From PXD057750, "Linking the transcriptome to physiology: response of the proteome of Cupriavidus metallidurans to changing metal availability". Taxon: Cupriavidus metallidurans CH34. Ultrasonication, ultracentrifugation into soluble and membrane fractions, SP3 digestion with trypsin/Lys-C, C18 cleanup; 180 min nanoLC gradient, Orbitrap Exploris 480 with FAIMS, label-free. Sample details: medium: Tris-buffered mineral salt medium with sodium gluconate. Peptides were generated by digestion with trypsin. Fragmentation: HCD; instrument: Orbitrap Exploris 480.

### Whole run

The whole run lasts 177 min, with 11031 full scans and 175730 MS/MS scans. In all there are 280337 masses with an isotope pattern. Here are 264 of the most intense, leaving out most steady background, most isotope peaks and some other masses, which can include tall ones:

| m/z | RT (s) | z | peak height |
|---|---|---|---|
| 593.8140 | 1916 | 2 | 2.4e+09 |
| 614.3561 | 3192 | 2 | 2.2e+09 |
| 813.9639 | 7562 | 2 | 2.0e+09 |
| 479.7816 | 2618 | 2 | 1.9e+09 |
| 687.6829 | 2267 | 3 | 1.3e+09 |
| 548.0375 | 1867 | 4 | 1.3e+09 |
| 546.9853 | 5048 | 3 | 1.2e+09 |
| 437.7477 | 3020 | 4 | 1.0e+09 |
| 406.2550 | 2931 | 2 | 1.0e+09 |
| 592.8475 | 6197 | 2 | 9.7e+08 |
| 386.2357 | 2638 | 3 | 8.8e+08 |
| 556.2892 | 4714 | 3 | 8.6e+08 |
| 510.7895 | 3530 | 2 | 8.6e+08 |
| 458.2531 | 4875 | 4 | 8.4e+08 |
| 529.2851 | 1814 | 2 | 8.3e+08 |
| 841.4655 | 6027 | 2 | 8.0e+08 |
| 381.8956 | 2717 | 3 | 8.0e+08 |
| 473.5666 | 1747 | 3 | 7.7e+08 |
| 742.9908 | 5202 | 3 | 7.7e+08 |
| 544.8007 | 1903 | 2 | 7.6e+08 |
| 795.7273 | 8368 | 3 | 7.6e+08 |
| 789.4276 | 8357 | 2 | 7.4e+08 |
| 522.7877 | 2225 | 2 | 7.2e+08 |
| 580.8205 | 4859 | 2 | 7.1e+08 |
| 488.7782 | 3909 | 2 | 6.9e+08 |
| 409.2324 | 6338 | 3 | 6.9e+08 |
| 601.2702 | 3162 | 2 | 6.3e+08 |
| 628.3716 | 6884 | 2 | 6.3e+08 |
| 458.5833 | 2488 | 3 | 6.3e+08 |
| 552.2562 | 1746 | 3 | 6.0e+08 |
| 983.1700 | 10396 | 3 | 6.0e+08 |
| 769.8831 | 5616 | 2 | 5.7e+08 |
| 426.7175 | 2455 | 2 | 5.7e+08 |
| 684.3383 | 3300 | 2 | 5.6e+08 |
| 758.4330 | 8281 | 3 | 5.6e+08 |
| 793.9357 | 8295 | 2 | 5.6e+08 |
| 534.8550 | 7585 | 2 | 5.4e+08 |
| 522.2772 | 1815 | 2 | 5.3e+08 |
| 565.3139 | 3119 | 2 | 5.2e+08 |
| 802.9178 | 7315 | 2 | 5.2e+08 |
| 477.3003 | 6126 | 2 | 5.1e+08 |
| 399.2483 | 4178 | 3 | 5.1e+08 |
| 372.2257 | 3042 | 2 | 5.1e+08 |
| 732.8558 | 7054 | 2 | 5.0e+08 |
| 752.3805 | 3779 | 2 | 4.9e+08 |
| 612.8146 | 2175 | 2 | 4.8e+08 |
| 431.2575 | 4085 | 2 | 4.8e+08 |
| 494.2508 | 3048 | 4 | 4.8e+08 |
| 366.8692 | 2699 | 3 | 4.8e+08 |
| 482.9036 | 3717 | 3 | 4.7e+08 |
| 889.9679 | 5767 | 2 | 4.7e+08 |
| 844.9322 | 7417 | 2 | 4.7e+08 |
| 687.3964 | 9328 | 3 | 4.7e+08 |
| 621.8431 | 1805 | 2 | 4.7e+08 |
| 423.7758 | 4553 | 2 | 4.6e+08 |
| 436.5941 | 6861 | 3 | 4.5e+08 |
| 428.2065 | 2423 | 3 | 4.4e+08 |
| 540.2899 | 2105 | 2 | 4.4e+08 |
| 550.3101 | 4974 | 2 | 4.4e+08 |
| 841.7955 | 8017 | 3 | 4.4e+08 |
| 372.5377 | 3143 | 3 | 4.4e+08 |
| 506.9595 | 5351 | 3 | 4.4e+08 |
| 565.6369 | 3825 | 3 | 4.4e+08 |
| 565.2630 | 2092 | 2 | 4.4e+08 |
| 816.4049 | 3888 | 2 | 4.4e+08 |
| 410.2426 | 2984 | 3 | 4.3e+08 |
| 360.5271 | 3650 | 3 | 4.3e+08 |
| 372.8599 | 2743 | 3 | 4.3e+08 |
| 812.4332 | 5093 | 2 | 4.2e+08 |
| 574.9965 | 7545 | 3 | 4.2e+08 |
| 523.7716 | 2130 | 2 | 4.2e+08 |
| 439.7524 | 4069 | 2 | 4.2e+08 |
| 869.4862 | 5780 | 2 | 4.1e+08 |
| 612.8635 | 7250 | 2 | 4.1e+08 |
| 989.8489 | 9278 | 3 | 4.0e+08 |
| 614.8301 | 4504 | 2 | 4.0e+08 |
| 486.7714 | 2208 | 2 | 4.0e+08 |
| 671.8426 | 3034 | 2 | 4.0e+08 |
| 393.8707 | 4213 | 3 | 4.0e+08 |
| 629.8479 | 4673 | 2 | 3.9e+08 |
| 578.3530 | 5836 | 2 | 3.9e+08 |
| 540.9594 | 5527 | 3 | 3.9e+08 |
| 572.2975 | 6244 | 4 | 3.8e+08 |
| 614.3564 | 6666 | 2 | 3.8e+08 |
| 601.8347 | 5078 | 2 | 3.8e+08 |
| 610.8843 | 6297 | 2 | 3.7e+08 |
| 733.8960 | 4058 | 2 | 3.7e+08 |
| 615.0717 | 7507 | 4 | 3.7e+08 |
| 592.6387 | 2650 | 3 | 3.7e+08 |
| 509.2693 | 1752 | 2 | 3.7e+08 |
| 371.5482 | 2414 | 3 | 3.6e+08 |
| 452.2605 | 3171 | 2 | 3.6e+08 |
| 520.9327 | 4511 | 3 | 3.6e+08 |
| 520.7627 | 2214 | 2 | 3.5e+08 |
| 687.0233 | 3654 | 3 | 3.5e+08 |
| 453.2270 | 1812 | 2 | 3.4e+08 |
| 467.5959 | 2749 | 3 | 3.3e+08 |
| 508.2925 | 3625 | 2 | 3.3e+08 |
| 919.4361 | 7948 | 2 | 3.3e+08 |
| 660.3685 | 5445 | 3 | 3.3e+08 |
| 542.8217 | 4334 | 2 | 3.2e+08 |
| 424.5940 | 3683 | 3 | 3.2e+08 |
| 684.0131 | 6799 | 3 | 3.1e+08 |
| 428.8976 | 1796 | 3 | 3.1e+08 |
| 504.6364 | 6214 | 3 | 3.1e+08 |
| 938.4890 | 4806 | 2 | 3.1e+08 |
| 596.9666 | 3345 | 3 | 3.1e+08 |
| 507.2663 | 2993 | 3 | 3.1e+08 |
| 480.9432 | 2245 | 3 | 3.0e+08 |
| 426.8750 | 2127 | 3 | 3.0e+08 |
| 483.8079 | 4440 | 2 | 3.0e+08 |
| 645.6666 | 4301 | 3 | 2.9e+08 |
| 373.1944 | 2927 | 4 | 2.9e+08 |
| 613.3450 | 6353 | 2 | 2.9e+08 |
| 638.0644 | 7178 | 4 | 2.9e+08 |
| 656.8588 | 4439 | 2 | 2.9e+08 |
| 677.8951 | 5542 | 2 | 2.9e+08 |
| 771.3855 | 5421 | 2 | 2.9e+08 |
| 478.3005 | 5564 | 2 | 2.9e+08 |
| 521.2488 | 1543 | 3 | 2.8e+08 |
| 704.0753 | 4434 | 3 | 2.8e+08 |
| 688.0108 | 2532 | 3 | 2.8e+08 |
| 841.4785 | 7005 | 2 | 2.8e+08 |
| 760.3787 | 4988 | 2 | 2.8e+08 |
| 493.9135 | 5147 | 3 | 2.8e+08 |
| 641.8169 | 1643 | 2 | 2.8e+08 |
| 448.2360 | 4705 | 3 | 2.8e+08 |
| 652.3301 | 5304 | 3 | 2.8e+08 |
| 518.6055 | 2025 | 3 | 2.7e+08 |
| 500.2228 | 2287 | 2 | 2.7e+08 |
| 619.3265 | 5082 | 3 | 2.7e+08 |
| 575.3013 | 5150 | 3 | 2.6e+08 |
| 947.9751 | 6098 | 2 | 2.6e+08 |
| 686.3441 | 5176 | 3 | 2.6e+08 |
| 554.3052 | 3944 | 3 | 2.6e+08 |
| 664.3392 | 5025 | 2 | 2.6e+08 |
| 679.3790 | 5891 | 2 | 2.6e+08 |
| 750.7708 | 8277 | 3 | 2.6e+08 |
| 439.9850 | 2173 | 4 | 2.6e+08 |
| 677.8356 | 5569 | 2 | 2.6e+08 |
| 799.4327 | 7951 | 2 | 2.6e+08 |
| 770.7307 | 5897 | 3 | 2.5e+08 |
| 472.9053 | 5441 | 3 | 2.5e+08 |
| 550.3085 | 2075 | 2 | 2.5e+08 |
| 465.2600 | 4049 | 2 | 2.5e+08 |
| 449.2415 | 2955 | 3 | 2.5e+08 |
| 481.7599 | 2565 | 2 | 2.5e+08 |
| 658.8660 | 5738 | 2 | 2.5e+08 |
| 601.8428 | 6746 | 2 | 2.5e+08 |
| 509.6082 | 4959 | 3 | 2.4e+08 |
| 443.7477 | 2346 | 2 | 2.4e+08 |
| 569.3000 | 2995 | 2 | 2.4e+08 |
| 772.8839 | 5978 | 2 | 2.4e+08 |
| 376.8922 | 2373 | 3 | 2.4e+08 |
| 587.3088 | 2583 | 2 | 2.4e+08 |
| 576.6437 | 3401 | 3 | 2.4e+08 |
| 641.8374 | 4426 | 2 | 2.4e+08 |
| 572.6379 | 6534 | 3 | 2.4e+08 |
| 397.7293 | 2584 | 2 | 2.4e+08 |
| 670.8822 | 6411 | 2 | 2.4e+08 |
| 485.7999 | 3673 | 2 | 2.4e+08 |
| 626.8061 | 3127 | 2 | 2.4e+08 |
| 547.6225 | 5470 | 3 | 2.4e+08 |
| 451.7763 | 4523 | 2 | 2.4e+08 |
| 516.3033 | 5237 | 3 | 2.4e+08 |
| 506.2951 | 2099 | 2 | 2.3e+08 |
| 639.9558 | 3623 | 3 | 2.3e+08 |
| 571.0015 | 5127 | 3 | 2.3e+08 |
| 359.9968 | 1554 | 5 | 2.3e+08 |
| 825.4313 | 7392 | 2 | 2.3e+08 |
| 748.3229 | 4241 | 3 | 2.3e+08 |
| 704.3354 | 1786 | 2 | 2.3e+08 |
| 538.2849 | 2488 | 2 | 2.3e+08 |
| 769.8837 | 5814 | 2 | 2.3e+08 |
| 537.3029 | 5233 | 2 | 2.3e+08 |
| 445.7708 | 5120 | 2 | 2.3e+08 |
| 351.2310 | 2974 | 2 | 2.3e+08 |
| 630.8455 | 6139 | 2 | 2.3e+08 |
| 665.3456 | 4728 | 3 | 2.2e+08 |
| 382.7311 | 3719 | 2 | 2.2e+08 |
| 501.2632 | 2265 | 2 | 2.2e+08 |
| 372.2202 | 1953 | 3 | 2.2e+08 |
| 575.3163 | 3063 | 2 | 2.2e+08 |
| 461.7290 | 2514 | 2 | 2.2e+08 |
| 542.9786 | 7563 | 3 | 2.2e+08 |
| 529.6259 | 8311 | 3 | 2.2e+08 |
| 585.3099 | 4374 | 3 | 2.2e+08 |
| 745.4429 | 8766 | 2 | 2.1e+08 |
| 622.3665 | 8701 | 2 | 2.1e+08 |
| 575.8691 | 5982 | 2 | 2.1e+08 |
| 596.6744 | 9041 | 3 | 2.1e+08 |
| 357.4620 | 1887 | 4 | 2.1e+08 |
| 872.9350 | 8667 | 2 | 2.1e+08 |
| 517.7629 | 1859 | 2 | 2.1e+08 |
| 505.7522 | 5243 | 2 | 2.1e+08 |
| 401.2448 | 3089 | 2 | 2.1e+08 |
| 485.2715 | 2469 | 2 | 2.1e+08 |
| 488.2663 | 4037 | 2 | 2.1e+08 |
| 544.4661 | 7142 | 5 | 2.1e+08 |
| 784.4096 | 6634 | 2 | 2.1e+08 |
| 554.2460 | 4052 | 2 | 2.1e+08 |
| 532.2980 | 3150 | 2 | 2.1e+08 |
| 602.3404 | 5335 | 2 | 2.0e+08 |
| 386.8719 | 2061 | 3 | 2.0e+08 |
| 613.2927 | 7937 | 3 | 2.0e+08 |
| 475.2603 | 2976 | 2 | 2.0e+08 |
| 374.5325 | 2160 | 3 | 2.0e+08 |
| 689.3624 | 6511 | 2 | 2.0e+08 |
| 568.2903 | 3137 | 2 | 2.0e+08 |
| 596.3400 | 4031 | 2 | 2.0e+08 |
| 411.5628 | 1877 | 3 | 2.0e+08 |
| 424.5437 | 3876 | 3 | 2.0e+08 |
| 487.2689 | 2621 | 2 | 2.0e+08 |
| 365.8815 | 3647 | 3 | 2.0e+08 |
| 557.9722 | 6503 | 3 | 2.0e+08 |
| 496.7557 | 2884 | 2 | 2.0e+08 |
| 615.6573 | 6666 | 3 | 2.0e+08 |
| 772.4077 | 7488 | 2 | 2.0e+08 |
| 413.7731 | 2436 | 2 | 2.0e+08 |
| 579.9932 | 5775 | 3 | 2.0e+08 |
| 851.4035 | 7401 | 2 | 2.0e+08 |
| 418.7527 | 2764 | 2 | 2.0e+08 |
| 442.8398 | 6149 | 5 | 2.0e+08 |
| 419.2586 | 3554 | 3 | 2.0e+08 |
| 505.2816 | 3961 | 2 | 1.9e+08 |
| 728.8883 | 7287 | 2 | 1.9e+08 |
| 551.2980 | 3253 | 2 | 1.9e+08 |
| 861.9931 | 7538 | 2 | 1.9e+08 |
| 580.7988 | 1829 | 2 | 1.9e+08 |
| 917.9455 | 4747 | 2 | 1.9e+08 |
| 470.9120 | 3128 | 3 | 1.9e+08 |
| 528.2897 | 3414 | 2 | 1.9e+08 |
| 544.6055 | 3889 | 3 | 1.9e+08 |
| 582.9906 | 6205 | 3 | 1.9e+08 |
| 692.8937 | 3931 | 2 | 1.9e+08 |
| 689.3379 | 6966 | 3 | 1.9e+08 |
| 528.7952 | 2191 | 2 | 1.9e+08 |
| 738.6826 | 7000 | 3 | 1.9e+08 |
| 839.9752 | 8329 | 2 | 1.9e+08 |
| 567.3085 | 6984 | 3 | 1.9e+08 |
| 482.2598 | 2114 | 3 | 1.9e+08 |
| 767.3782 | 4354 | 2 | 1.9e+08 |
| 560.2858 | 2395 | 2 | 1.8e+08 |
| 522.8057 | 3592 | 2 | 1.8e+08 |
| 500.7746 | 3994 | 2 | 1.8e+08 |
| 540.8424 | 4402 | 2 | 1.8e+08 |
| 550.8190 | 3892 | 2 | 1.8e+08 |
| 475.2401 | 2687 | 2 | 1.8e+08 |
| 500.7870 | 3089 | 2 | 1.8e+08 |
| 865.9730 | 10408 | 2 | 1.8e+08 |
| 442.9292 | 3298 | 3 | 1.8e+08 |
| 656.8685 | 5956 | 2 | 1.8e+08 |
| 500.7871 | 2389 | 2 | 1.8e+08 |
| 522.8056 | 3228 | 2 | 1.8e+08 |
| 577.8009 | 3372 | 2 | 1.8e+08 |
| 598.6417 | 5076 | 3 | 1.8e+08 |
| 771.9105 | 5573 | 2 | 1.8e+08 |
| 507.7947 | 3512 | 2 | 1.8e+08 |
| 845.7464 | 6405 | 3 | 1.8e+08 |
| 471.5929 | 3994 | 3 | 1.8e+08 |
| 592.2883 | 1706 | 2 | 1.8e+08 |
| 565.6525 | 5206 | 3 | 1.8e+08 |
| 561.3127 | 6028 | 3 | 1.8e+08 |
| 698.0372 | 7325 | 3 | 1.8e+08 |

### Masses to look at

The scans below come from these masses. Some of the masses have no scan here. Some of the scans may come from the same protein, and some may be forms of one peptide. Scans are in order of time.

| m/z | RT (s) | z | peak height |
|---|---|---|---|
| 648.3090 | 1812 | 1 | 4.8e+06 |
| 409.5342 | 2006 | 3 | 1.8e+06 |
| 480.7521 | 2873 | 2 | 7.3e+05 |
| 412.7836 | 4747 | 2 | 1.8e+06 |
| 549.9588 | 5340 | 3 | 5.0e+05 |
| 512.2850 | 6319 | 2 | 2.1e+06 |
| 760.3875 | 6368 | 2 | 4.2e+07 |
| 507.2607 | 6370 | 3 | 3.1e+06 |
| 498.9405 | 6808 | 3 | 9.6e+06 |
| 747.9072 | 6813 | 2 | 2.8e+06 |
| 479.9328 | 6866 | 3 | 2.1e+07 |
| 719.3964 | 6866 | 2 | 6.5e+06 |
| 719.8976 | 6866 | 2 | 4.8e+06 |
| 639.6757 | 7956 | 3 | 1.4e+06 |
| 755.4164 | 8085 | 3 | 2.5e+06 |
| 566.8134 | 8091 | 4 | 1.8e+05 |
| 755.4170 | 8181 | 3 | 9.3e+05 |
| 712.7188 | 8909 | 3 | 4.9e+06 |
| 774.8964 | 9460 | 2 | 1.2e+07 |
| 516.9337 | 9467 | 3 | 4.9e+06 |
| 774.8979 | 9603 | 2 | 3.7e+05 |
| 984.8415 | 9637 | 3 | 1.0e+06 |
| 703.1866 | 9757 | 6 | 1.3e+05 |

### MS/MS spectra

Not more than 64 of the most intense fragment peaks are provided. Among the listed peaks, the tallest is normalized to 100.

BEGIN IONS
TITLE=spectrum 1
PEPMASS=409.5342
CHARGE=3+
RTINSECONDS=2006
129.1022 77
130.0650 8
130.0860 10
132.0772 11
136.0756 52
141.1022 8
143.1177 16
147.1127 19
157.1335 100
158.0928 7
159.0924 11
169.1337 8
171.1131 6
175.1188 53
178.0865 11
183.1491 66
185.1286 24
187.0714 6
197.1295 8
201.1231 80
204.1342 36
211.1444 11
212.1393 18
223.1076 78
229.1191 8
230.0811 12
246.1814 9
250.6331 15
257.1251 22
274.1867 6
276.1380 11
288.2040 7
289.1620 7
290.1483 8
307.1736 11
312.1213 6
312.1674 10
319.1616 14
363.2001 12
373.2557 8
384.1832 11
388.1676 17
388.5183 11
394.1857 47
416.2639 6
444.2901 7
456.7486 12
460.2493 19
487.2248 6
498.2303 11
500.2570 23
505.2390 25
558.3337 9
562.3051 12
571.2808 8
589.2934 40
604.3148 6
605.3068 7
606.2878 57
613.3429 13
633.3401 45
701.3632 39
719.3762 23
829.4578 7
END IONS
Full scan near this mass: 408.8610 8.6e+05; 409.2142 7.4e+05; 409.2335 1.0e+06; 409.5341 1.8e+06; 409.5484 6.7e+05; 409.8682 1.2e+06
Peak annotations: 147.1127 [y1] | 204.1342 [y2] | 319.1616 [y3] | 505.2390 [y4] | 604.3148 [y5] | 701.3632 [y6] | 829.4578 [y7] | 129.1022 [y1-H2O] | 130.0860 [y1-NH3] | 487.2248 [y4-H2O] | 223.1076 [a2] | 136.0756 [immonium Y] | 159.0924 [immonium W]
Proposed peptides: {"SYM(ox)KPVWDGK": 0.99}

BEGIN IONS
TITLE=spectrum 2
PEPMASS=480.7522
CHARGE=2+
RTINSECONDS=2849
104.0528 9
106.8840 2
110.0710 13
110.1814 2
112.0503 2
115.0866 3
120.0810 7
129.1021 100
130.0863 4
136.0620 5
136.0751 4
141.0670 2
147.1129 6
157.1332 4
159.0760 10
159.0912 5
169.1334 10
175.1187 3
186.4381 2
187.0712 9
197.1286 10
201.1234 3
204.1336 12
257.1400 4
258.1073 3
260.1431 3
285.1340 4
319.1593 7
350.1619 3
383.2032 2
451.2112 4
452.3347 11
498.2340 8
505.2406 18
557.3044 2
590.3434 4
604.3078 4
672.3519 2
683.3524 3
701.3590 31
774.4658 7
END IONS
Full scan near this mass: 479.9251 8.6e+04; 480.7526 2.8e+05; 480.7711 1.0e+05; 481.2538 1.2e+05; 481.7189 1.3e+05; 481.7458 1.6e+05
Relative to scan 1, this peptide measures about 266.09 Da lighter. Recurring here: scan 1's y1, y2, y3, y4, y5 and y6.
Peak annotations: 147.1129 [y1] | 204.1336 [y2] | 319.1593 [y3] | 505.2406 [y4] | 604.3078 [y5] | 701.3590 [y6] | 260.1431 [b2] | 129.1021 [y1-H2O] | 130.0863 [y1-NH3] | 683.3524 [y6-H2O] | 498.2340 [PVWD internal] | 104.0528 [immonium M] | 159.0912 [immonium W]
Proposed peptides: {"MKPVWDGK": 0.99}

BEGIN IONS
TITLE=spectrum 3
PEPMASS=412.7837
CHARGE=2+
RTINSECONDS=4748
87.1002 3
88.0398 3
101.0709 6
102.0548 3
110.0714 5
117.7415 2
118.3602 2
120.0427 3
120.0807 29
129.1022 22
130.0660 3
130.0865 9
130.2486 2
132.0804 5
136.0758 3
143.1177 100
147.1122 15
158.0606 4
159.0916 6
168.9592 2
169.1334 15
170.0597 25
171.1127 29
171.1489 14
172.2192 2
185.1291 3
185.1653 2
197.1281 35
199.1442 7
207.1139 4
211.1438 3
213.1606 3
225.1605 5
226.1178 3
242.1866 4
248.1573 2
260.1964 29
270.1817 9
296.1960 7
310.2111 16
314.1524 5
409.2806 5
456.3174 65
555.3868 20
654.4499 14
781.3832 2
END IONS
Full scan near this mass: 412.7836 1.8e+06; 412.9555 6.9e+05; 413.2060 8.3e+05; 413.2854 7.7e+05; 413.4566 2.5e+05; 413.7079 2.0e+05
Peak annotations: 147.1122 [y1] | 260.1964 [y2] | 456.3174 [y4] | 555.3868 [y5] | 654.4499 [y6] | 171.1127 [b2] | 270.1817 [b3] | 129.1022 [y1-H2O] | 130.0865 [y1-NH3] | 143.1177 [a2] | 242.1866 [a3] | 169.1334 [VP-CO internal] | 171.1489 [VV-CO internal] | 185.1653 [LV-CO internal] | 197.1281 [VP internal] | 199.1442 [VV internal] | 213.1606 [LV internal] | 296.1960 [VVP internal] | 310.2111 [PVI internal] | 409.2806 [LVVP internal]
Proposed peptides: {"GLVVPVIK": 0.99}

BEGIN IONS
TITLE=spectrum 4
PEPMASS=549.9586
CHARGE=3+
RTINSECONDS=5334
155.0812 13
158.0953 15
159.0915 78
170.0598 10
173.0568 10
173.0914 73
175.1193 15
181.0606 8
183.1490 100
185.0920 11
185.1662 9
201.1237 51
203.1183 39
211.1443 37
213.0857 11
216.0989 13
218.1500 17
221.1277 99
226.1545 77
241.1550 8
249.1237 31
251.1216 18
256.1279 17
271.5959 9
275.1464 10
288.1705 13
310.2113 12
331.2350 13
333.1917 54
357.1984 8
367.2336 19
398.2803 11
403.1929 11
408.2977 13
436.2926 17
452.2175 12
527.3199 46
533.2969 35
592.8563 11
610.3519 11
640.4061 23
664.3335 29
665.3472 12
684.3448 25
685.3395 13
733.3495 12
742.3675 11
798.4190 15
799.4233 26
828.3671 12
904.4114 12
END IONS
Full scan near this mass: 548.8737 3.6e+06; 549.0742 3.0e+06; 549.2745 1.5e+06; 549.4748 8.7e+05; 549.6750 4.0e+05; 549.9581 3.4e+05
Peak annotations: 218.1500 [y2] | 331.2350 [y3] | 533.2969 [y5] | 664.3335 [y6] | 398.2803 [b4] | 527.3199 [b5] | 640.4061 [b6] | 201.1237 [y2-NH3] | 904.4114 [y8-NH3] | 452.2175 [y8-H2O++] | 742.3675 [b14-H2O++]
Proposed peptides: {"KGVLEISQEMSDLAK": 0.99}

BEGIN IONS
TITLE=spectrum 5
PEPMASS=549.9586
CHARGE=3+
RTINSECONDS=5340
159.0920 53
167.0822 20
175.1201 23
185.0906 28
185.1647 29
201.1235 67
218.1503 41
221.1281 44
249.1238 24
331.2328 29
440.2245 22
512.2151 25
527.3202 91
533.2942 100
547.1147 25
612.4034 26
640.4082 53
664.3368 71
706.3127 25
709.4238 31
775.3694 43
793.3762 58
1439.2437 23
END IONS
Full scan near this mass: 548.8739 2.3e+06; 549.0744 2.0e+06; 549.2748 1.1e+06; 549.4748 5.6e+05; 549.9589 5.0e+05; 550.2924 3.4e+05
The same precursor as scan 4 and at about the same time. Recurring here: scan 4's b5, b6, y2, y3, y5 and y6.
Peak annotations: 218.1503 [y2] | 331.2328 [y3] | 533.2942 [y5] | 664.3368 [y6] | 793.3762 [y7] | 527.3202 [b5] | 640.4082 [b6] | 201.1235 [y2-NH3] | 775.3694 [y7-H2O] | 709.4238 [b7-H2O]
Proposed peptides: {"KGVLEISQEMSDLAK": 0.99}

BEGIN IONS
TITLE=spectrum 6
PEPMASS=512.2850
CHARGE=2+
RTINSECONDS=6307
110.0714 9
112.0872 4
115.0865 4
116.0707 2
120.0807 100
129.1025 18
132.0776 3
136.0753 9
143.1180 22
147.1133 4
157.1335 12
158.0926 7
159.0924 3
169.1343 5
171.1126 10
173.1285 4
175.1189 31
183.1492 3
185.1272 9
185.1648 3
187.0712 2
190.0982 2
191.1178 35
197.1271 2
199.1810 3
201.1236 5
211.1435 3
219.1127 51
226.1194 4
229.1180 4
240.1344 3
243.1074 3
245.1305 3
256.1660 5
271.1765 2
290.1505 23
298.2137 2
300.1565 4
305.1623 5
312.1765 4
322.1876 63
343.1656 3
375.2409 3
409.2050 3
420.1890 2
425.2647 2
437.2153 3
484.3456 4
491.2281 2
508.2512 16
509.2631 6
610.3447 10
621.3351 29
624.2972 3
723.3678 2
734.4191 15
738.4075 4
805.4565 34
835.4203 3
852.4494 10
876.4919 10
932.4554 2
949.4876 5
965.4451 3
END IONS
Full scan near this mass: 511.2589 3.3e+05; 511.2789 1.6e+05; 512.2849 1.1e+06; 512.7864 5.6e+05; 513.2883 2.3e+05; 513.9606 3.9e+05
Peak annotations: 175.1189 [y1] | 322.1876 [y2] | 437.2153 [y3] | 508.2512 [y4] | 621.3351 [y5] | 734.4191 [y6] | 805.4565 [y7] | 876.4919 [y8] | 219.1127 [b2] | 290.1505 [b3] | 158.0926 [y1-NH3] | 305.1623 [y2-NH3] | 420.1890 [y3-NH3] | 491.2281 [y4-NH3] | 191.1178 [a2] | 157.1335 [AL-CO internal] | 185.1272 [AL internal] | 187.0712 [AD internal] | 256.1660 [AAL internal] | 298.2137 [ALL internal] | 300.1565 [LAD internal] | 112.0872 [immonium R-NH3] | 120.0807 [immonium F]
Proposed peptides: {"FAALLADFR": 0.99}

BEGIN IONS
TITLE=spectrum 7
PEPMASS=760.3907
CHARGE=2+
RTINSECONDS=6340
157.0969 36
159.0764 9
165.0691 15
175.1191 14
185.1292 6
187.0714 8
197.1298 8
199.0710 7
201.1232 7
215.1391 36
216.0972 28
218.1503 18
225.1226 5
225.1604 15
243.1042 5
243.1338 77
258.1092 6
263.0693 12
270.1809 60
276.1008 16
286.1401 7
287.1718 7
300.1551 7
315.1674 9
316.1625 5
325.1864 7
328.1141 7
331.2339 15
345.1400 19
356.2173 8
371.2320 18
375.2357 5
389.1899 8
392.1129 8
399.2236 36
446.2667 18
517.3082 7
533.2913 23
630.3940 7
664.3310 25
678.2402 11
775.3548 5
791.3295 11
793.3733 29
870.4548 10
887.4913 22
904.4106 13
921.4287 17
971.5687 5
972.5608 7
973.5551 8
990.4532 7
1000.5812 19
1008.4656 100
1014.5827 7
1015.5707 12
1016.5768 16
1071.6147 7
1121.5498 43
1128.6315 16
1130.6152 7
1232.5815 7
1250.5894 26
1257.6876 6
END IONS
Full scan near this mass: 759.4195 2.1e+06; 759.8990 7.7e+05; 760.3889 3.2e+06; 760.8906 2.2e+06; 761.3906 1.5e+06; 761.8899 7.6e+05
Against scan 4, the neutral mass is about 128.09 Da lighter. Shared peaks include that scan's y2, y3, y5 and y6. Moved by the same mass: scan 4's b5 to 399.2236 (b4 here).
Peak annotations: 218.1503 [y2] | 331.2339 [y3] | 533.2913 [y5] | 664.3310 [y6] | 793.3733 [y7] | 921.4287 [y8] | 1008.4656 [y9] | 1121.5498 [y10] | 1250.5894 [y11] | 157.0969 [b2] | 270.1809 [b3] | 399.2236 [b4] | 201.1232 [y2-NH3] | 775.3548 [y7-H2O] | 904.4106 [y8-NH3] | 990.4532 [y9-H2O] | 1232.5815 [y11-H2O] | 185.1292 [LA internal] | 215.1391 [LE-CO internal] | 216.0972 [SQ internal] | 225.1226 [LE-H2O internal] | 243.1338 [LE internal] | 258.1092 [QE internal] | 300.1551 [DLA internal] | 345.1400 [SQE internal] | 356.2173 [LEI internal]
Proposed peptides: {"GVLEISQEMSDLAK": 0.99}

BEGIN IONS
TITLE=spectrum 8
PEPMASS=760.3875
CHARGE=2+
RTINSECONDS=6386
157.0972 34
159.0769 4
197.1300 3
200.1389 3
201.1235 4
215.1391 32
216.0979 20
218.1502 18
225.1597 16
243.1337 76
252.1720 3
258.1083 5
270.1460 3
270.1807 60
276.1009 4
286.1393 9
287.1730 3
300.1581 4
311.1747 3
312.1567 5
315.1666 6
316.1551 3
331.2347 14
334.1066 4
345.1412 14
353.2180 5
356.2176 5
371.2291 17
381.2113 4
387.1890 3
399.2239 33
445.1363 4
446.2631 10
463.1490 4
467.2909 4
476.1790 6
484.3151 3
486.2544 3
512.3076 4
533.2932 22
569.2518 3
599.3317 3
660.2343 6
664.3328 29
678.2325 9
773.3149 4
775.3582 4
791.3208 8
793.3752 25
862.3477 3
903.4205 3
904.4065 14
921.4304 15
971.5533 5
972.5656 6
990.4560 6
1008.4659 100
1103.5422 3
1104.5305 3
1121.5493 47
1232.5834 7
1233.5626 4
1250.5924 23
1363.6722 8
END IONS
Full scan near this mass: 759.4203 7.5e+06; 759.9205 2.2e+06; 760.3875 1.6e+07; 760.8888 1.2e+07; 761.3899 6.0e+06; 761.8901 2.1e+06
The same precursor as scan 7. Shared peaks include that scan's y3, y5, y6, y7, y8, y9, y10 and y11.
Peak annotations: 218.1502 [y2] | 331.2347 [y3] | 446.2631 [y4] | 533.2932 [y5] | 664.3328 [y6] | 793.3752 [y7] | 921.4304 [y8] | 1008.4659 [y9] | 1121.5493 [y10] | 1250.5924 [y11] | 1363.6722 [y12] | 157.0972 [b2] | 270.1807 [b3] | 399.2239 [b4] | 512.3076 [b5] | 200.1389 [y2-H2O] | 201.1235 [y2-NH3] | 775.3582 [y7-H2O] | 903.4205 [y8-H2O] | 904.4065 [y8-NH3] | 990.4560 [y9-H2O] | 1103.5422 [y10-H2O] | 1104.5305 [y10-NH3] | 1232.5834 [y11-H2O] | 1233.5626 [y11-NH3] | 252.1720 [b3-H2O] | 381.2113 [b4-H2O] | 371.2291 [a4] | 484.3151 [a5] | 215.1391 [LE-CO internal] | 216.0979 [SQ internal] | 243.1337 [LE internal] | 258.1083 [QE internal] | 334.1066 [MSD internal] | 345.1412 [SQE internal] | 356.2176 [LEI internal] | 387.1890 [SDLA internal] | 463.1490 [EMSD internal] | 476.1790 [SQEM internal]
Proposed peptides: {"GVLEISQEMSDLAK": 0.99}

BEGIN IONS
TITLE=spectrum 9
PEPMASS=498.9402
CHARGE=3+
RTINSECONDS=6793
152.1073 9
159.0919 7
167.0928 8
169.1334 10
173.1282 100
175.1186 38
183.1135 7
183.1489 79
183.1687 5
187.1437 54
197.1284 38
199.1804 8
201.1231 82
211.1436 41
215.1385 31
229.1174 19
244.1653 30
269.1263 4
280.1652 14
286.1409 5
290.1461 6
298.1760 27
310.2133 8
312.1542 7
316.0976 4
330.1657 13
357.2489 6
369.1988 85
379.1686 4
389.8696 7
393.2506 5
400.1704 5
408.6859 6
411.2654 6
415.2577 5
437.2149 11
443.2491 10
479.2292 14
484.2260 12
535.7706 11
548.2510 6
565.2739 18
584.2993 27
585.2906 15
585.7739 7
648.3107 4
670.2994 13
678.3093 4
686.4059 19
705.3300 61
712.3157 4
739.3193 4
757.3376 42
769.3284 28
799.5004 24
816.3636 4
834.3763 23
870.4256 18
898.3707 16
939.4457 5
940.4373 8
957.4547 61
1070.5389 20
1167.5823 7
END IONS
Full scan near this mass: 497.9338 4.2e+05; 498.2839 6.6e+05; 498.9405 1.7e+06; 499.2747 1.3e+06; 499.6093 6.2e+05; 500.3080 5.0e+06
Peak annotations: 175.1186 [y1] | 369.1988 [y2] | 484.2260 [y3] | 670.2994 [y4] | 757.3376 [y5] | 379.1686 [y5++] | 870.4256 [y6] | 957.4547 [y7] | 479.2292 [y7++] | 1070.5389 [y8] | 535.7706 [y8++] | 1167.5823 [y9] | 584.2993 [y9++] | 389.8696 [y9+++] | 215.1385 [b2] | 739.3193 [y5-H2O] | 939.4457 [y7-H2O] | 940.4373 [y7-NH3] | 197.1284 [b2-H2O] | 310.2133 [b3-H2O] | 187.1437 [a2] | 280.1652 [PLS-H2O internal] | 298.1760 [PLS internal] | 159.0919 [immonium W]
Proposed peptides: {"LTLPLSLSWDH(cam)R": 0.90}

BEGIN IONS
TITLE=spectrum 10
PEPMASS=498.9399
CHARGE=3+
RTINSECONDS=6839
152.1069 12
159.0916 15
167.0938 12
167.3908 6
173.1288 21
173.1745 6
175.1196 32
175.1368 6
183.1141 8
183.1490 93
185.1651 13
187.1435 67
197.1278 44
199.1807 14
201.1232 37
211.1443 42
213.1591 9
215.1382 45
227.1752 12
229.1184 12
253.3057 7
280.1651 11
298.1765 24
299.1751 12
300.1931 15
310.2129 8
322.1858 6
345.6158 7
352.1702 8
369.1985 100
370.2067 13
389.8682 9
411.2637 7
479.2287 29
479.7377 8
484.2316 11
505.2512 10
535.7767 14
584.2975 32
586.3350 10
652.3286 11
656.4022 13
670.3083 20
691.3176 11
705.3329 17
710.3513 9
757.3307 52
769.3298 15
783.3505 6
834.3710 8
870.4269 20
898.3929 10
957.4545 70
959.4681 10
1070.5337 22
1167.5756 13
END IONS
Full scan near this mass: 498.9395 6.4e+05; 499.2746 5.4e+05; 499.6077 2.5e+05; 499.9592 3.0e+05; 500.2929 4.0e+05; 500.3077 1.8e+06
The same precursor as scan 9. Recurring here: that scan's y6, y7, y7++, y8, y8++, y9, y9++ and y9+++.
Peak annotations: 175.1196 [y1] | 369.1985 [y2] | 484.2316 [y3] | 670.3083 [y4] | 757.3307 [y5] | 870.4269 [y6] | 957.4545 [y7] | 479.2287 [y7++] | 1070.5337 [y8] | 535.7767 [y8++] | 1167.5756 [y9] | 584.2975 [y9++] | 389.8682 [y9+++] | 215.1382 [b2] | 352.1702 [y2-NH3] | 197.1278 [b2-H2O] | 310.2129 [b3-H2O] | 187.1435 [a2] | 173.1288 [LS-CO internal] | 183.1141 [LS-H2O internal] | 183.1490 [LP-CO internal] | 201.1232 [LS internal] | 211.1443 [LP internal] | 280.1651 [PLS-H2O internal] | 298.1765 [PLS internal] | 159.0916 [immonium W]
Proposed peptides: {"LTLPLSLSWDH(cam)R": 0.90}

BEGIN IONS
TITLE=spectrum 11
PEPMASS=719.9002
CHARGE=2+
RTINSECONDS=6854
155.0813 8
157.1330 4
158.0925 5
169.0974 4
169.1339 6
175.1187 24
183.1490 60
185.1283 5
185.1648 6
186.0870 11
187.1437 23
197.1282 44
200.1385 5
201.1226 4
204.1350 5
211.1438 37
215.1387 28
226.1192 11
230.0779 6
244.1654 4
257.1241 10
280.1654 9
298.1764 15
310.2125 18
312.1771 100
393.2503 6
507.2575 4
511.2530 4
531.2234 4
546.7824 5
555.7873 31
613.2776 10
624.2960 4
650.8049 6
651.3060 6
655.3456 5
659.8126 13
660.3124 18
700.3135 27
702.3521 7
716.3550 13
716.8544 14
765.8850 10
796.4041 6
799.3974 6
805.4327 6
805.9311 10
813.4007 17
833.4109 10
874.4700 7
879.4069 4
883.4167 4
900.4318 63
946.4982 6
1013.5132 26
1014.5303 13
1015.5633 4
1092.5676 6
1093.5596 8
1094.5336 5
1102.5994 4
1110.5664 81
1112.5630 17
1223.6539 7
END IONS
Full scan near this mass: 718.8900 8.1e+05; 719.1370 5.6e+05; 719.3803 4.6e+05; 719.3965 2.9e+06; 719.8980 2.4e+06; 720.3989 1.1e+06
Peak annotations: 175.1187 [y1] | 312.1771 [y2] | 613.2776 [y4] | 700.3135 [y5] | 813.4007 [y6] | 900.4318 [y7] | 1013.5132 [y8] | 507.2575 [y8++] | 1110.5664 [y9] | 555.7873 [y9++] | 1223.6539 [y10] | 215.1387 [b2] | 158.0925 [y1-NH3] | 546.7824 [y9-H2O++] | 197.1282 [b2-H2O] | 310.2125 [b3-H2O] | 187.1437 [a2] | 183.1490 [LP-CO internal] | 201.1226 [LS internal] | 211.1438 [LP internal] | 280.1654 [PLS-H2O internal] | 298.1764 [PLS internal]
Proposed peptides: {"LTLPLSLSWDHR selected as M+1": 0.99}

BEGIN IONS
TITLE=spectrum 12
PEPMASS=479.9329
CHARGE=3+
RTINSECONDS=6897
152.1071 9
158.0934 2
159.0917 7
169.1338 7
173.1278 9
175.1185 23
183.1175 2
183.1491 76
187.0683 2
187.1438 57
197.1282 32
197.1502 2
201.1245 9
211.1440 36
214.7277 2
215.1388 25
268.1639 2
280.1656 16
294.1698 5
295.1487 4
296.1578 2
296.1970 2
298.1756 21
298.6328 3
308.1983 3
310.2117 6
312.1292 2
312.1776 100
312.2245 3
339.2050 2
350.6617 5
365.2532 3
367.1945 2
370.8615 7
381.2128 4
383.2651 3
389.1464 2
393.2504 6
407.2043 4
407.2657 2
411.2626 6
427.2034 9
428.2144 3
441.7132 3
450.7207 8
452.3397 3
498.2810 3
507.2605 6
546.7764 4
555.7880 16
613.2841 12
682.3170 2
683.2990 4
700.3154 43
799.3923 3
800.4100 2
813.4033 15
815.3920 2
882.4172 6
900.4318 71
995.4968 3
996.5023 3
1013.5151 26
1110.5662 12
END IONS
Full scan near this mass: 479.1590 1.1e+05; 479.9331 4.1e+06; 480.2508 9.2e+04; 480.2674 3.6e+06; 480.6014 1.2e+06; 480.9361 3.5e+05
Relative to scan 10, the neutral mass is about 57.02 Da lighter. Recurring here: scan 10's b2 and y1. Moved by the same mass: scan 10's y2 to 312.1776, y3 to 427.2034, y4 to 613.2841, y5 to 700.3154, y6 to 813.4033.
Peak annotations: 175.1185 [y1] | 312.1776 [y2] | 427.2034 [y3] | 613.2841 [y4] | 700.3154 [y5] | 350.6617 [y5++] | 813.4033 [y6] | 407.2043 [y6++] | 900.4318 [y7] | 450.7207 [y7++] | 1013.5151 [y8] | 507.2605 [y8++] | 1110.5662 [y9] | 555.7880 [y9++] | 370.8615 [y9+++] | 215.1388 [b2] | 158.0934 [y1-NH3] | 295.1487 [y2-NH3] | 298.6328 [y4-NH3++] | 882.4172 [y7-H2O] | 441.7132 [y7-H2O++] | 995.4968 [y8-H2O] | 197.1282 [b2-H2O] | 310.2117 [b3-H2O] | 407.2657 [b4-H2O] | 187.1438 [a2] | 173.1278 [LS-CO internal] | 183.1491 [LP-CO internal] | 201.1245 [LS internal] | 211.1440 [LP internal] | 280.1656 [PLS-H2O internal] | 298.1756 [PLS internal] | 389.1464 [SWD internal] | 411.2626 [LPLS internal] | 159.0917 [immonium W] | 996.5023 [y8-H2O iso1]
Proposed peptides: {"LTLPLSLSWDHR": 0.99}

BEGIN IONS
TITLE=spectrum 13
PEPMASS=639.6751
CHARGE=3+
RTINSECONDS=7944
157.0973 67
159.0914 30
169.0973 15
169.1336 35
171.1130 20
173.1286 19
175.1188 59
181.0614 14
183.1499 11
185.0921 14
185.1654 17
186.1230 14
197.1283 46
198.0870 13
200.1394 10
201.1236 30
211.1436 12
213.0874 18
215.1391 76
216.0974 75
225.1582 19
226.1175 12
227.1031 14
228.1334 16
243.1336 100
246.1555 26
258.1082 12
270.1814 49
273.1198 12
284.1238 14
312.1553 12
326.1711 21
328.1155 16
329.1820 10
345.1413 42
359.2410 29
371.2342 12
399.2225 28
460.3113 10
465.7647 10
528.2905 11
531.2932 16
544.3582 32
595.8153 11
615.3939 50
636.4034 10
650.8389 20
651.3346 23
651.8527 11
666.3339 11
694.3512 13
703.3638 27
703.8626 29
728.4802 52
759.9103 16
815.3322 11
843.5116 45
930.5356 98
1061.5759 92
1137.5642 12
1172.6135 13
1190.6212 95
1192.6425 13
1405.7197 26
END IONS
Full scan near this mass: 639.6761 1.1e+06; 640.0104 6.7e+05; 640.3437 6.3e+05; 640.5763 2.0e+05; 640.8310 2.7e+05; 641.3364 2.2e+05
Relative to scan 7, this peptide measures about 397.24 Da heavier. Shared peaks include scan 7's b2, b3 and b4. Moved by the same mass: that scan's y2 to 615.3939 (y5 here), y3 to 728.4802 (y6 here), y5 to 930.5356 (y8 here), y6 to 1061.5759 (y9 here), y7 to 1190.6212 (y10 here).
Peak annotations: 175.1188 [y1] | 246.1555 [y2] | 359.2410 [y3] | 544.3582 [y4] | 615.3939 [y5] | 728.4802 [y6] | 843.5116 [y7] | 930.5356 [y8] | 1061.5759 [y9] | 531.2932 [y9++] | 1190.6212 [y10] | 595.8153 [y10++] | 1405.7197 [y12] | 703.3638 [y12++] | 759.9103 [y13++] | 157.0973 [b2] | 270.1814 [b3] | 399.2225 [b4] | 1172.6135 [y10-H2O] | 650.8389 [y11-H2O++] | 651.3346 [y11-NH3++] | 694.3512 [y12-H2O++] | 173.1286 [IS-CO internal] | 198.0870 [SQ-H2O internal] | 201.1236 [IS internal] | 215.1391 [LE-CO internal] | 216.0974 [SQ internal] | 243.1336 [LE internal] | 258.1082 [QE internal] | 329.1820 [ISQ internal] | 345.1413 [SQE internal] | 703.8626 [y12++ iso1]
Proposed peptides: {"GVLEISQEMSDLAK(cam)LAR": 0.90}

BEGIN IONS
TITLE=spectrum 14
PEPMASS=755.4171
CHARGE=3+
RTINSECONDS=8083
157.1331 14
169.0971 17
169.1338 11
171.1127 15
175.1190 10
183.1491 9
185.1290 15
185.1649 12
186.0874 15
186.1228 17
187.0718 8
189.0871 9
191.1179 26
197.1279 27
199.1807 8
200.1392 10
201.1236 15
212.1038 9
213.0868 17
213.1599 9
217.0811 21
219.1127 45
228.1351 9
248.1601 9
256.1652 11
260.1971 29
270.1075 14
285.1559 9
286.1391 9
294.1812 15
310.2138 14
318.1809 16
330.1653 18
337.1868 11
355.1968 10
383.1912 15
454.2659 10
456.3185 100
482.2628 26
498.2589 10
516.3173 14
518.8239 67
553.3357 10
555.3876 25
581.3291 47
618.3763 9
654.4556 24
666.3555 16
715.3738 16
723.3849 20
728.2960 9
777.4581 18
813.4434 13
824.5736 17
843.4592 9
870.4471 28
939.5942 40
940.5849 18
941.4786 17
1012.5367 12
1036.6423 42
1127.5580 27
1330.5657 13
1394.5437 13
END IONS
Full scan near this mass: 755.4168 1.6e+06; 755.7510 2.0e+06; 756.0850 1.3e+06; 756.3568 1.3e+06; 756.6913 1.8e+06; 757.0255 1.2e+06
Against scan 3, this peptide measures about 1439.68 Da heavier. Shared peaks include that scan's y2, y4, y5 and y6.
Peak annotations: 260.1971 [y2] | 456.3185 [y4] | 555.3876 [y5] | 654.4556 [y6] | 824.5736 [y8] | 939.5942 [y9] | 1036.6423 [y10] | 518.8239 [y10++] | 666.3555 [b5] | 723.3849 [b6] | 870.4471 [b7] | 941.4786 [b8] | 1012.5367 [b9] | 1127.5580 [b10] | 498.2589 [b9-NH3++] | 270.1075 [PN(deam)G internal] | 285.1559 [NIG internal] | 286.1391 [N(deam)GL internal] | 310.2138 [PVI internal] | 318.1809 [IGF internal] | 383.1912 [PN(deam)GL internal] | 482.2628 [PN(deam)GLV internal] | 581.3291 [PN(deam)GLVV internal]
Proposed peptides: {"KYFNIGFAADTPN(deam)GLVVPVIK": 0.99}

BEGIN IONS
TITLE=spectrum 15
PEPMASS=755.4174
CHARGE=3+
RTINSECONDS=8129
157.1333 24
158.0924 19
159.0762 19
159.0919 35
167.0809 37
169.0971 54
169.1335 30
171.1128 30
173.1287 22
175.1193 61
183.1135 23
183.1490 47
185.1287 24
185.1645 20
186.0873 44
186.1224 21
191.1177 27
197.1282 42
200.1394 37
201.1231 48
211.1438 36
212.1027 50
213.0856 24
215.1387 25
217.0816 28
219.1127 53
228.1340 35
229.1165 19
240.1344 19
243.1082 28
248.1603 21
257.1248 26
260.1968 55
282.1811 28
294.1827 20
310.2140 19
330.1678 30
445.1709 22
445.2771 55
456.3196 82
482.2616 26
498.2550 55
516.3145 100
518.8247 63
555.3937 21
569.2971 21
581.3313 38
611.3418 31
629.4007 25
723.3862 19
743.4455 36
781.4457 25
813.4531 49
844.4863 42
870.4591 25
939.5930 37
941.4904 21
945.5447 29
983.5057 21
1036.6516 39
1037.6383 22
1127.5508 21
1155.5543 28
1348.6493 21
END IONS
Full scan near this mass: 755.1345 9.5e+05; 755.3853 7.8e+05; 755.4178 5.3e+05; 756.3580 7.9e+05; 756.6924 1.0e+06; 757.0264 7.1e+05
Same precursor as scan 14. Recurring here: that scan's b8, b10, y2, y4, y5, y9, y10 and y10++.
Peak annotations: 260.1968 [y2] | 456.3196 [y4] | 555.3937 [y5] | 939.5930 [y9] | 1036.6516 [y10] | 518.8247 [y10++] | 723.3862 [b6] | 870.4591 [b7] | 941.4904 [b8] | 1127.5508 [b10] | 498.2550 [b9-NH3++] | 310.2140 [PVI internal] | 482.2616 [PN(deam)GLV internal] | 581.3313 [PN(deam)GLVV internal]
Proposed peptides: {"KYFNIGFAADTPN(deam)GLVVPVIK": 0.85}

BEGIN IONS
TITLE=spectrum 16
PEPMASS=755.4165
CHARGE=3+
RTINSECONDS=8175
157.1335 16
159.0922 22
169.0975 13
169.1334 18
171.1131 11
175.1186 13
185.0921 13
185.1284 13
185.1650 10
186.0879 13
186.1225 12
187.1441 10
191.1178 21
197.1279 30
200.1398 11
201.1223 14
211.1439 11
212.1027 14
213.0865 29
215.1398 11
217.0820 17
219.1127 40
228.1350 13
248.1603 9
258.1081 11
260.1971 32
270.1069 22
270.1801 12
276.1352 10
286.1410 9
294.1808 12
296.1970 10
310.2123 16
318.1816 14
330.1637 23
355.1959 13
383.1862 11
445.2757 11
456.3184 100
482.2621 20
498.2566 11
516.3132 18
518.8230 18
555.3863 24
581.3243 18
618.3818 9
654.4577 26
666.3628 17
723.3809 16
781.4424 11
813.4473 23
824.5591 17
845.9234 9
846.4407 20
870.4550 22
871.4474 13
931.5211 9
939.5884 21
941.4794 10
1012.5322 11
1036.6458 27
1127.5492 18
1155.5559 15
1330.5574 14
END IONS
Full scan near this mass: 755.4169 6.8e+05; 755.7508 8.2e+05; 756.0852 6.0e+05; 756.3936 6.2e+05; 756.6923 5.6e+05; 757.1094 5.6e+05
Same precursor as scan 14, but 2 min later. Recurring here: that scan's y2, y4, y5, y6, y8, y9, y10 and y10++.
Peak annotations: 260.1971 [y2] | 456.3184 [y4] | 555.3863 [y5] | 654.4577 [y6] | 824.5591 [y8] | 939.5884 [y9] | 1036.6458 [y10] | 518.8230 [y10++] | 666.3628 [b5] | 723.3809 [b6] | 870.4550 [b7] | 941.4794 [b8] | 1012.5322 [b9] | 1127.5492 [b10] | 498.2566 [b9-NH3++] | 846.4407 [b16-H2O++] | 258.1081 [AAD internal] | 270.1069 [PN(deam)G internal] | 270.1801 [GLV internal] | 276.1352 [GFA internal] | 286.1410 [N(deam)GL internal] | 296.1970 [VVP internal] | 310.2123 [PVI internal] | 318.1816 [IGF internal] | 482.2621 [PN(deam)GLV internal]
Proposed peptides: {"KYFNIGFAADTPN(deam)GLVVPVIK": 0.90}

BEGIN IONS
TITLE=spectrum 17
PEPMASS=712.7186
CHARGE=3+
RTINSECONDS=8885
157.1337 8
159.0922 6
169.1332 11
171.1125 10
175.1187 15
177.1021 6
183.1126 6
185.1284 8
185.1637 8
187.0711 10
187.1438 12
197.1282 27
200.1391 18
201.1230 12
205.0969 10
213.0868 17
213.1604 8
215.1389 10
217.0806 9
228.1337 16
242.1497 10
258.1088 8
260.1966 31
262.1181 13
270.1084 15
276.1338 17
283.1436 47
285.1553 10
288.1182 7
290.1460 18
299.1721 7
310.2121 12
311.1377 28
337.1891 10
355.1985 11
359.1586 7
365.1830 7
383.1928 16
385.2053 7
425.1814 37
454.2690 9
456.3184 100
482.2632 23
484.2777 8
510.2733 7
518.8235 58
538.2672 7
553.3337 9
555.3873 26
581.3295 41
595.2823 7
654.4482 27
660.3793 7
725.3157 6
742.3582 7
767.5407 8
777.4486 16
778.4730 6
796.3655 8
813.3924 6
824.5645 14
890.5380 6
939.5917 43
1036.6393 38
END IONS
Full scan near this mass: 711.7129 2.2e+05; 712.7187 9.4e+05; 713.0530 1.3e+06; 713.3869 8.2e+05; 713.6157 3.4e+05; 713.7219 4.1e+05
Compared with scan 16, this peptide measures about 128.09 Da lighter. Shared peaks include scan 16's y2, y4, y5, y6, y8, y9, y10 and y10++. Moved by the same mass: that scan's b5 to 538.2672 (b4 here), b6 to 595.2823 (b5 here), b7 to 742.3582 (b6 here), b8 to 813.3924 (b7 here).
Peak annotations: 260.1966 [y2] | 456.3184 [y4] | 555.3873 [y5] | 654.4482 [y6] | 767.5407 [y7] | 824.5645 [y8] | 939.5917 [y9] | 1036.6393 [y10] | 518.8235 [y10++] | 311.1377 [b2] | 425.1814 [b3] | 538.2672 [b4] | 595.2823 [b5] | 742.3582 [b6] | 813.3924 [b7] | 796.3655 [b7-NH3] | 283.1436 [a2] | 510.2733 [a4] | 169.1332 [VP-CO internal] | 171.1125 [IG internal] | 177.1021 [GF-CO internal] | 185.1637 [LV-CO internal] | 187.0711 [AD internal] | 197.1282 [VP internal] | 200.1391 [NI-CO internal] | 205.0969 [GF internal] | 213.0868 [PN(deam) internal] | 213.1604 [LV internal] | 217.0806 [DT internal] | 228.1337 [NI internal] | 258.1088 [AAD internal] | 262.1181 [FN internal] | 270.1084 [PN(deam)G internal] | 276.1338 [GFA internal] | 285.1553 [NIG internal] | 288.1182 [ADT internal] | 310.2121 [PVI internal] | 359.1586 [AADT internal] | 383.1928 [PN(deam)GL internal] | 385.2053 [N(deam)GLV internal] | 482.2632 [PN(deam)GLV internal] | 581.3295 [PN(deam)GLVV internal]
Proposed peptides: {"YFNIGFAADTPN(deam)GLVVPVIK": 0.90}

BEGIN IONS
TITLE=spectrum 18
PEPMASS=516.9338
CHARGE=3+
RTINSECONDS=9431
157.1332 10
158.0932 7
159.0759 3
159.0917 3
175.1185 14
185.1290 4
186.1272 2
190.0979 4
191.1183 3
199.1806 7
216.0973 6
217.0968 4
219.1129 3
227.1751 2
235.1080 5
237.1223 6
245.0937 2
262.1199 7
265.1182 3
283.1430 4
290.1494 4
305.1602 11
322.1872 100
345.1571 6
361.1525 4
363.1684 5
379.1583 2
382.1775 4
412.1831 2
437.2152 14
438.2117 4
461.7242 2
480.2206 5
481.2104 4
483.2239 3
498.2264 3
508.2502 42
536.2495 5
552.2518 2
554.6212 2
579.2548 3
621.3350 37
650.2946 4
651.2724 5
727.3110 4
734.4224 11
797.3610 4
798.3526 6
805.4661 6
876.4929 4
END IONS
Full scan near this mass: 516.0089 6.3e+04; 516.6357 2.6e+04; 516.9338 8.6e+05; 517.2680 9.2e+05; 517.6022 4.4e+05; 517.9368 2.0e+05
Against scan 6, this peptide measures about 525.22 Da heavier. Recurring here: that scan's y1, y2, y3, y4, y5, y6, y7 and y8.
Peak annotations: 175.1185 [y1] | 322.1872 [y2] | 437.2152 [y3] | 219.1129 [y3++] | 508.2502 [y4] | 621.3350 [y5] | 734.4224 [y6] | 805.4661 [y7] | 876.4929 [y8] | 262.1199 [b2] | 363.1684 [b3] | 158.0932 [y1-NH3] | 305.1602 [y2-NH3] | 245.0937 [b2-NH3] | 345.1571 [b3-H2O] | 727.3110 [b6-NH3] | 797.3610 [b7-H2O] | 798.3526 [b7-NH3] | 157.1332 [AL-CO internal] | 185.1290 [AL internal] | 199.1806 [LL-CO internal] | 216.0973 [NT internal] | 227.1751 [LL internal] | 237.1223 [TY-CO internal] | 265.1182 [TY internal] | 290.1494 [FAA internal] | 382.1775 [YFA internal] | 483.2239 [TYFA internal]
Proposed peptides: {"FNTYFAALLADFR": 0.99}

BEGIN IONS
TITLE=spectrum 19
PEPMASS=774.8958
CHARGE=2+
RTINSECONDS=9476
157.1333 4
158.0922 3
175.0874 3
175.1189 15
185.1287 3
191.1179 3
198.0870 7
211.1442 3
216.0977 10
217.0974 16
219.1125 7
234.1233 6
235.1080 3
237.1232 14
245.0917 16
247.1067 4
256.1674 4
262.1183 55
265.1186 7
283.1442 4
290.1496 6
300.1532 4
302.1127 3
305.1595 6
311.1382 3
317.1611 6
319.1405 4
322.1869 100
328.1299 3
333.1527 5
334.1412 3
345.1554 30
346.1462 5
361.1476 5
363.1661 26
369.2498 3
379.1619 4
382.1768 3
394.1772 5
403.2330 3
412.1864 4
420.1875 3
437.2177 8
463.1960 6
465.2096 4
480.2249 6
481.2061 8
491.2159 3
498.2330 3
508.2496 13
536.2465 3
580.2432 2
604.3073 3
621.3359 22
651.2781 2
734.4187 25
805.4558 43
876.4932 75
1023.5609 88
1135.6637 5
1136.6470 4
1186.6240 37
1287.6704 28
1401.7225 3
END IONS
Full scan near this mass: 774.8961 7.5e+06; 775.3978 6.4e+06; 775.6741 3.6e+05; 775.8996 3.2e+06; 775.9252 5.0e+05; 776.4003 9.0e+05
Same neutral mass as scan 18, at another charge. Shared peaks include scan 18's y1, y2, y3, y4, y5, y6, y7 and y8.
Peak annotations: 175.1189 [y1] | 322.1869 [y2] | 437.2177 [y3] | 508.2496 [y4] | 621.3359 [y5] | 734.4187 [y6] | 805.4558 [y7] | 403.2330 [y7++] | 876.4932 [y8] | 1023.5609 [y9] | 1186.6240 [y10] | 1287.6704 [y11] | 1401.7225 [y12] | 262.1183 [b2] | 363.1661 [b3] | 158.0922 [y1-NH3] | 305.1595 [y2-NH3] | 420.1875 [y3-NH3] | 604.3073 [y5-NH3] | 245.0917 [b2-NH3] | 345.1554 [b3-H2O] | 234.1233 [a2] | 157.1333 [AL-CO internal] | 185.1287 [AL internal] | 191.1179 [FA-CO internal] | 198.0870 [NT-H2O internal] | 216.0977 [NT internal] | 219.1125 [FA internal] | 237.1232 [TY-CO internal] | 247.1067 [TY-H2O internal] | 256.1674 [AAL internal] | 265.1186 [TY internal] | 283.1442 [YF-CO internal] | 290.1496 [FAA internal] | 300.1532 [LAD internal] | 311.1382 [YF internal] | 334.1412 [ADF internal] | 361.1476 [NTY-H2O internal] | 369.2498 [AALL internal] | 379.1619 [NTY internal] | 382.1768 [YFA internal] | 394.1772 [TYF-H2O internal] | 412.1864 [TYF internal]
Proposed peptides: {"FNTYFAALLADFR": 0.99}

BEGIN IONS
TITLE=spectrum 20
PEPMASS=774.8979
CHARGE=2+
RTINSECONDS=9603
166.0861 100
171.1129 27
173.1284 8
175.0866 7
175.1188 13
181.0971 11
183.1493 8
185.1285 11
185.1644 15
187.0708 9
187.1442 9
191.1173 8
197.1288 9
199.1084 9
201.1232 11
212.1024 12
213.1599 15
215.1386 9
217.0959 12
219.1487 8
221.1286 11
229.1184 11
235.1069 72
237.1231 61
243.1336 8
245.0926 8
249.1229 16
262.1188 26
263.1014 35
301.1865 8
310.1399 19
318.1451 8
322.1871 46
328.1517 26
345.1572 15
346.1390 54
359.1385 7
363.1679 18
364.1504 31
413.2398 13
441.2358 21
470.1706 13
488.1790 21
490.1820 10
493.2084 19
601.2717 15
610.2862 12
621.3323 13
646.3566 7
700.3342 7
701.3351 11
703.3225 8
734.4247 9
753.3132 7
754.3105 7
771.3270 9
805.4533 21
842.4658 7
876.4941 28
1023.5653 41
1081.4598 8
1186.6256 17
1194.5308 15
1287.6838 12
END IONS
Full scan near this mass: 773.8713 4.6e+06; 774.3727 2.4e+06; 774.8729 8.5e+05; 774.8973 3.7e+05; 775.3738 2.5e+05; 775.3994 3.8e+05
Same neutral mass as scan 18, in a different charge state, but 3 min later. The peaks in common include that scan's b2, b3, y1, y2, y5, y6, y7 and y8.
Peak annotations: 175.1188 [y1] | 322.1871 [y2] | 621.3323 [y5] | 734.4247 [y6] | 805.4533 [y7] | 876.4941 [y8] | 1023.5653 [y9] | 1186.6256 [y10] | 1287.6838 [y11] | 262.1188 [b2] | 363.1679 [b3] | 245.0926 [b2-NH3] | 345.1572 [b3-H2O] | 346.1390 [b3-NH3] | 413.2398 [LLAD internal]
Proposed peptides: {"FNTYFAALLADFR": 0.99}

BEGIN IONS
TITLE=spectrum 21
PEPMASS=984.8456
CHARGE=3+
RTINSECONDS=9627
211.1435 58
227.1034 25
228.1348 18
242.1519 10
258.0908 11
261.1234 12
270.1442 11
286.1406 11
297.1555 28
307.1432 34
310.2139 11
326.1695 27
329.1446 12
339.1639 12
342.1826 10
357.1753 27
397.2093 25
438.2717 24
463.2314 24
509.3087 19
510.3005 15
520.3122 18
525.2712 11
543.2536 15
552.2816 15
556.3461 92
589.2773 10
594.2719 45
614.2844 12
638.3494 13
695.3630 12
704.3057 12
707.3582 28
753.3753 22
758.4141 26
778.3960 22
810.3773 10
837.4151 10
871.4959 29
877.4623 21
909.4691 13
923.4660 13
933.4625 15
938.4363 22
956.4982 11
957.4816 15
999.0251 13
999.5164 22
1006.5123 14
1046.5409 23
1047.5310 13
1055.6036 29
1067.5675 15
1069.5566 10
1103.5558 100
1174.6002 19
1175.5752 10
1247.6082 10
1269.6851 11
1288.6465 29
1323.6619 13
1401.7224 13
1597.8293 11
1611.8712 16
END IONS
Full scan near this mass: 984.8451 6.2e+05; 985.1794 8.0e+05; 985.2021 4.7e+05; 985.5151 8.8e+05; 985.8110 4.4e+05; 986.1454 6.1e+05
Peak annotations: 307.1432 [y2] | 463.2314 [y4] | 594.2719 [y5] | 707.3582 [y6] | 778.3960 [y7] | 877.4623 [y8] | 1006.5123 [y9] | 1103.5558 [y10] | 552.2816 [y10++] | 1174.6002 [y11] | 1288.6465 [y12] | 1401.7224 [y13] | 1611.8712 [y15] | 270.1442 [b3-H2O] | 357.1753 [b4-H2O] | 1323.6619 [b14-H2O] | 228.1348 [LGG internal] | 326.1695 [PEV internal] | 397.2093 [APEV internal] | 438.2717 [PIIN internal] | 509.3087 [PIINA internal]
Proposed peptides: {"SISSLGGLGGTYFTPIINAPEVAIMGVC(cam)K": 0.90}

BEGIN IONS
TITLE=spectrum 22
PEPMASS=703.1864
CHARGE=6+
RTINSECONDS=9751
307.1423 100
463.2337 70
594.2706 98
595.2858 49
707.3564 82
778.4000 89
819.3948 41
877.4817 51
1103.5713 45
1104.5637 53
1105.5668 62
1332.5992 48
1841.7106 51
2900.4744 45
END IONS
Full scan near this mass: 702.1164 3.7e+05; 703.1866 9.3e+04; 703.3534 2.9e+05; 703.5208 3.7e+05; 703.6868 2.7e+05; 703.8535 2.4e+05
Compared with scan 21, this peptide measures about 1261.56 Da heavier. Recurring here: scan 21's y2, y4, y5, y6, y7 and y10.
Peak annotations: 307.1423 [y2] | 463.2337 [y4] | 594.2706 [y5] | 707.3564 [y6] | 778.4000 [y7] | 1103.5713 [y10]
Proposed peptides: {"LKPDQMQGGC(cam)FSISSLGGLGGTYFTPIINAPEVAIMGVC(cam)K": 0.60}

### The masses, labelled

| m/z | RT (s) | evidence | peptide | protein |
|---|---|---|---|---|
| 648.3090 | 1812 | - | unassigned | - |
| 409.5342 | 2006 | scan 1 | SYM(ox)KPVWDGK | aceF |
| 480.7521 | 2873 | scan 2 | MKPVWDGK | aceF |
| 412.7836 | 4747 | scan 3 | GLVVPVIK | aceF |
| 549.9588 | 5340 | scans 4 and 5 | KGVLEISQEMSDLAK | aceF |
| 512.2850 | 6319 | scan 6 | FAALLADFR | aceF |
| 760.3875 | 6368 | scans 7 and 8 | GVLEISQEMSDLAK | aceF |
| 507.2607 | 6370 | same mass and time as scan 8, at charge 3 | GVLEISQEMSDLAK | aceF |
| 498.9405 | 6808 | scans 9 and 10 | LTLPLSLSWDH(cam)R | aceF |
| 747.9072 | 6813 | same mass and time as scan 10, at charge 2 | LTLPLSLSWDH(cam)R | aceF |
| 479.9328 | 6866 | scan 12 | LTLPLSLSWDHR | aceF |
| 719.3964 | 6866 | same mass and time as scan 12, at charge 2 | LTLPLSLSWDHR | aceF |
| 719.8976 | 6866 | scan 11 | LTLPLSLSWDHR selected as M+1 | aceF |
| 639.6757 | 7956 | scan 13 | GVLEISQEMSDLAK(cam)LAR | aceF |
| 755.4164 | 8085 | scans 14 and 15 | KYFNIGFAADTPN(deam)GLVVPVIK | aceF |
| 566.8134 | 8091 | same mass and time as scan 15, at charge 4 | KYFNIGFAADTPN(deam)GLVVPVIK | aceF |
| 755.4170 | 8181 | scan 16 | KYFNIGFAADTPN(deam)GLVVPVIK | aceF |
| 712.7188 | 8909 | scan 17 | YFNIGFAADTPN(deam)GLVVPVIK | aceF |
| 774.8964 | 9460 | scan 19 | FNTYFAALLADFR | aceF |
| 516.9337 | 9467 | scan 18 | FNTYFAALLADFR | aceF |
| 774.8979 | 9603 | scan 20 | FNTYFAALLADFR | aceF |
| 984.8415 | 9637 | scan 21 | SISSLGGLGGTYFTPIINAPEVAIMGVC(cam)K | aceF |
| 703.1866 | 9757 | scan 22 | LKPDQMQGGC(cam)FSISSLGGLGGTYFTPIINAPEVAIMGVC(cam)K (uncertain) | aceF, if the peptide is right |

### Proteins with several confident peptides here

- Scans 1, 2, 3, 4, 5, 6, 7, 8, 9, 10, 11, 12, 13, 14, 15, 16, 17, 18, 19, 20 and 21: 12 peptides of Acetyltransferase component of pyruvate dehydrogenase complex (aceF, Q1LP43). These scans cover residues 416-436, 441-458, 473-511, 517-528 and 538-550 of its 554 residues. Scan 22 may belong here too.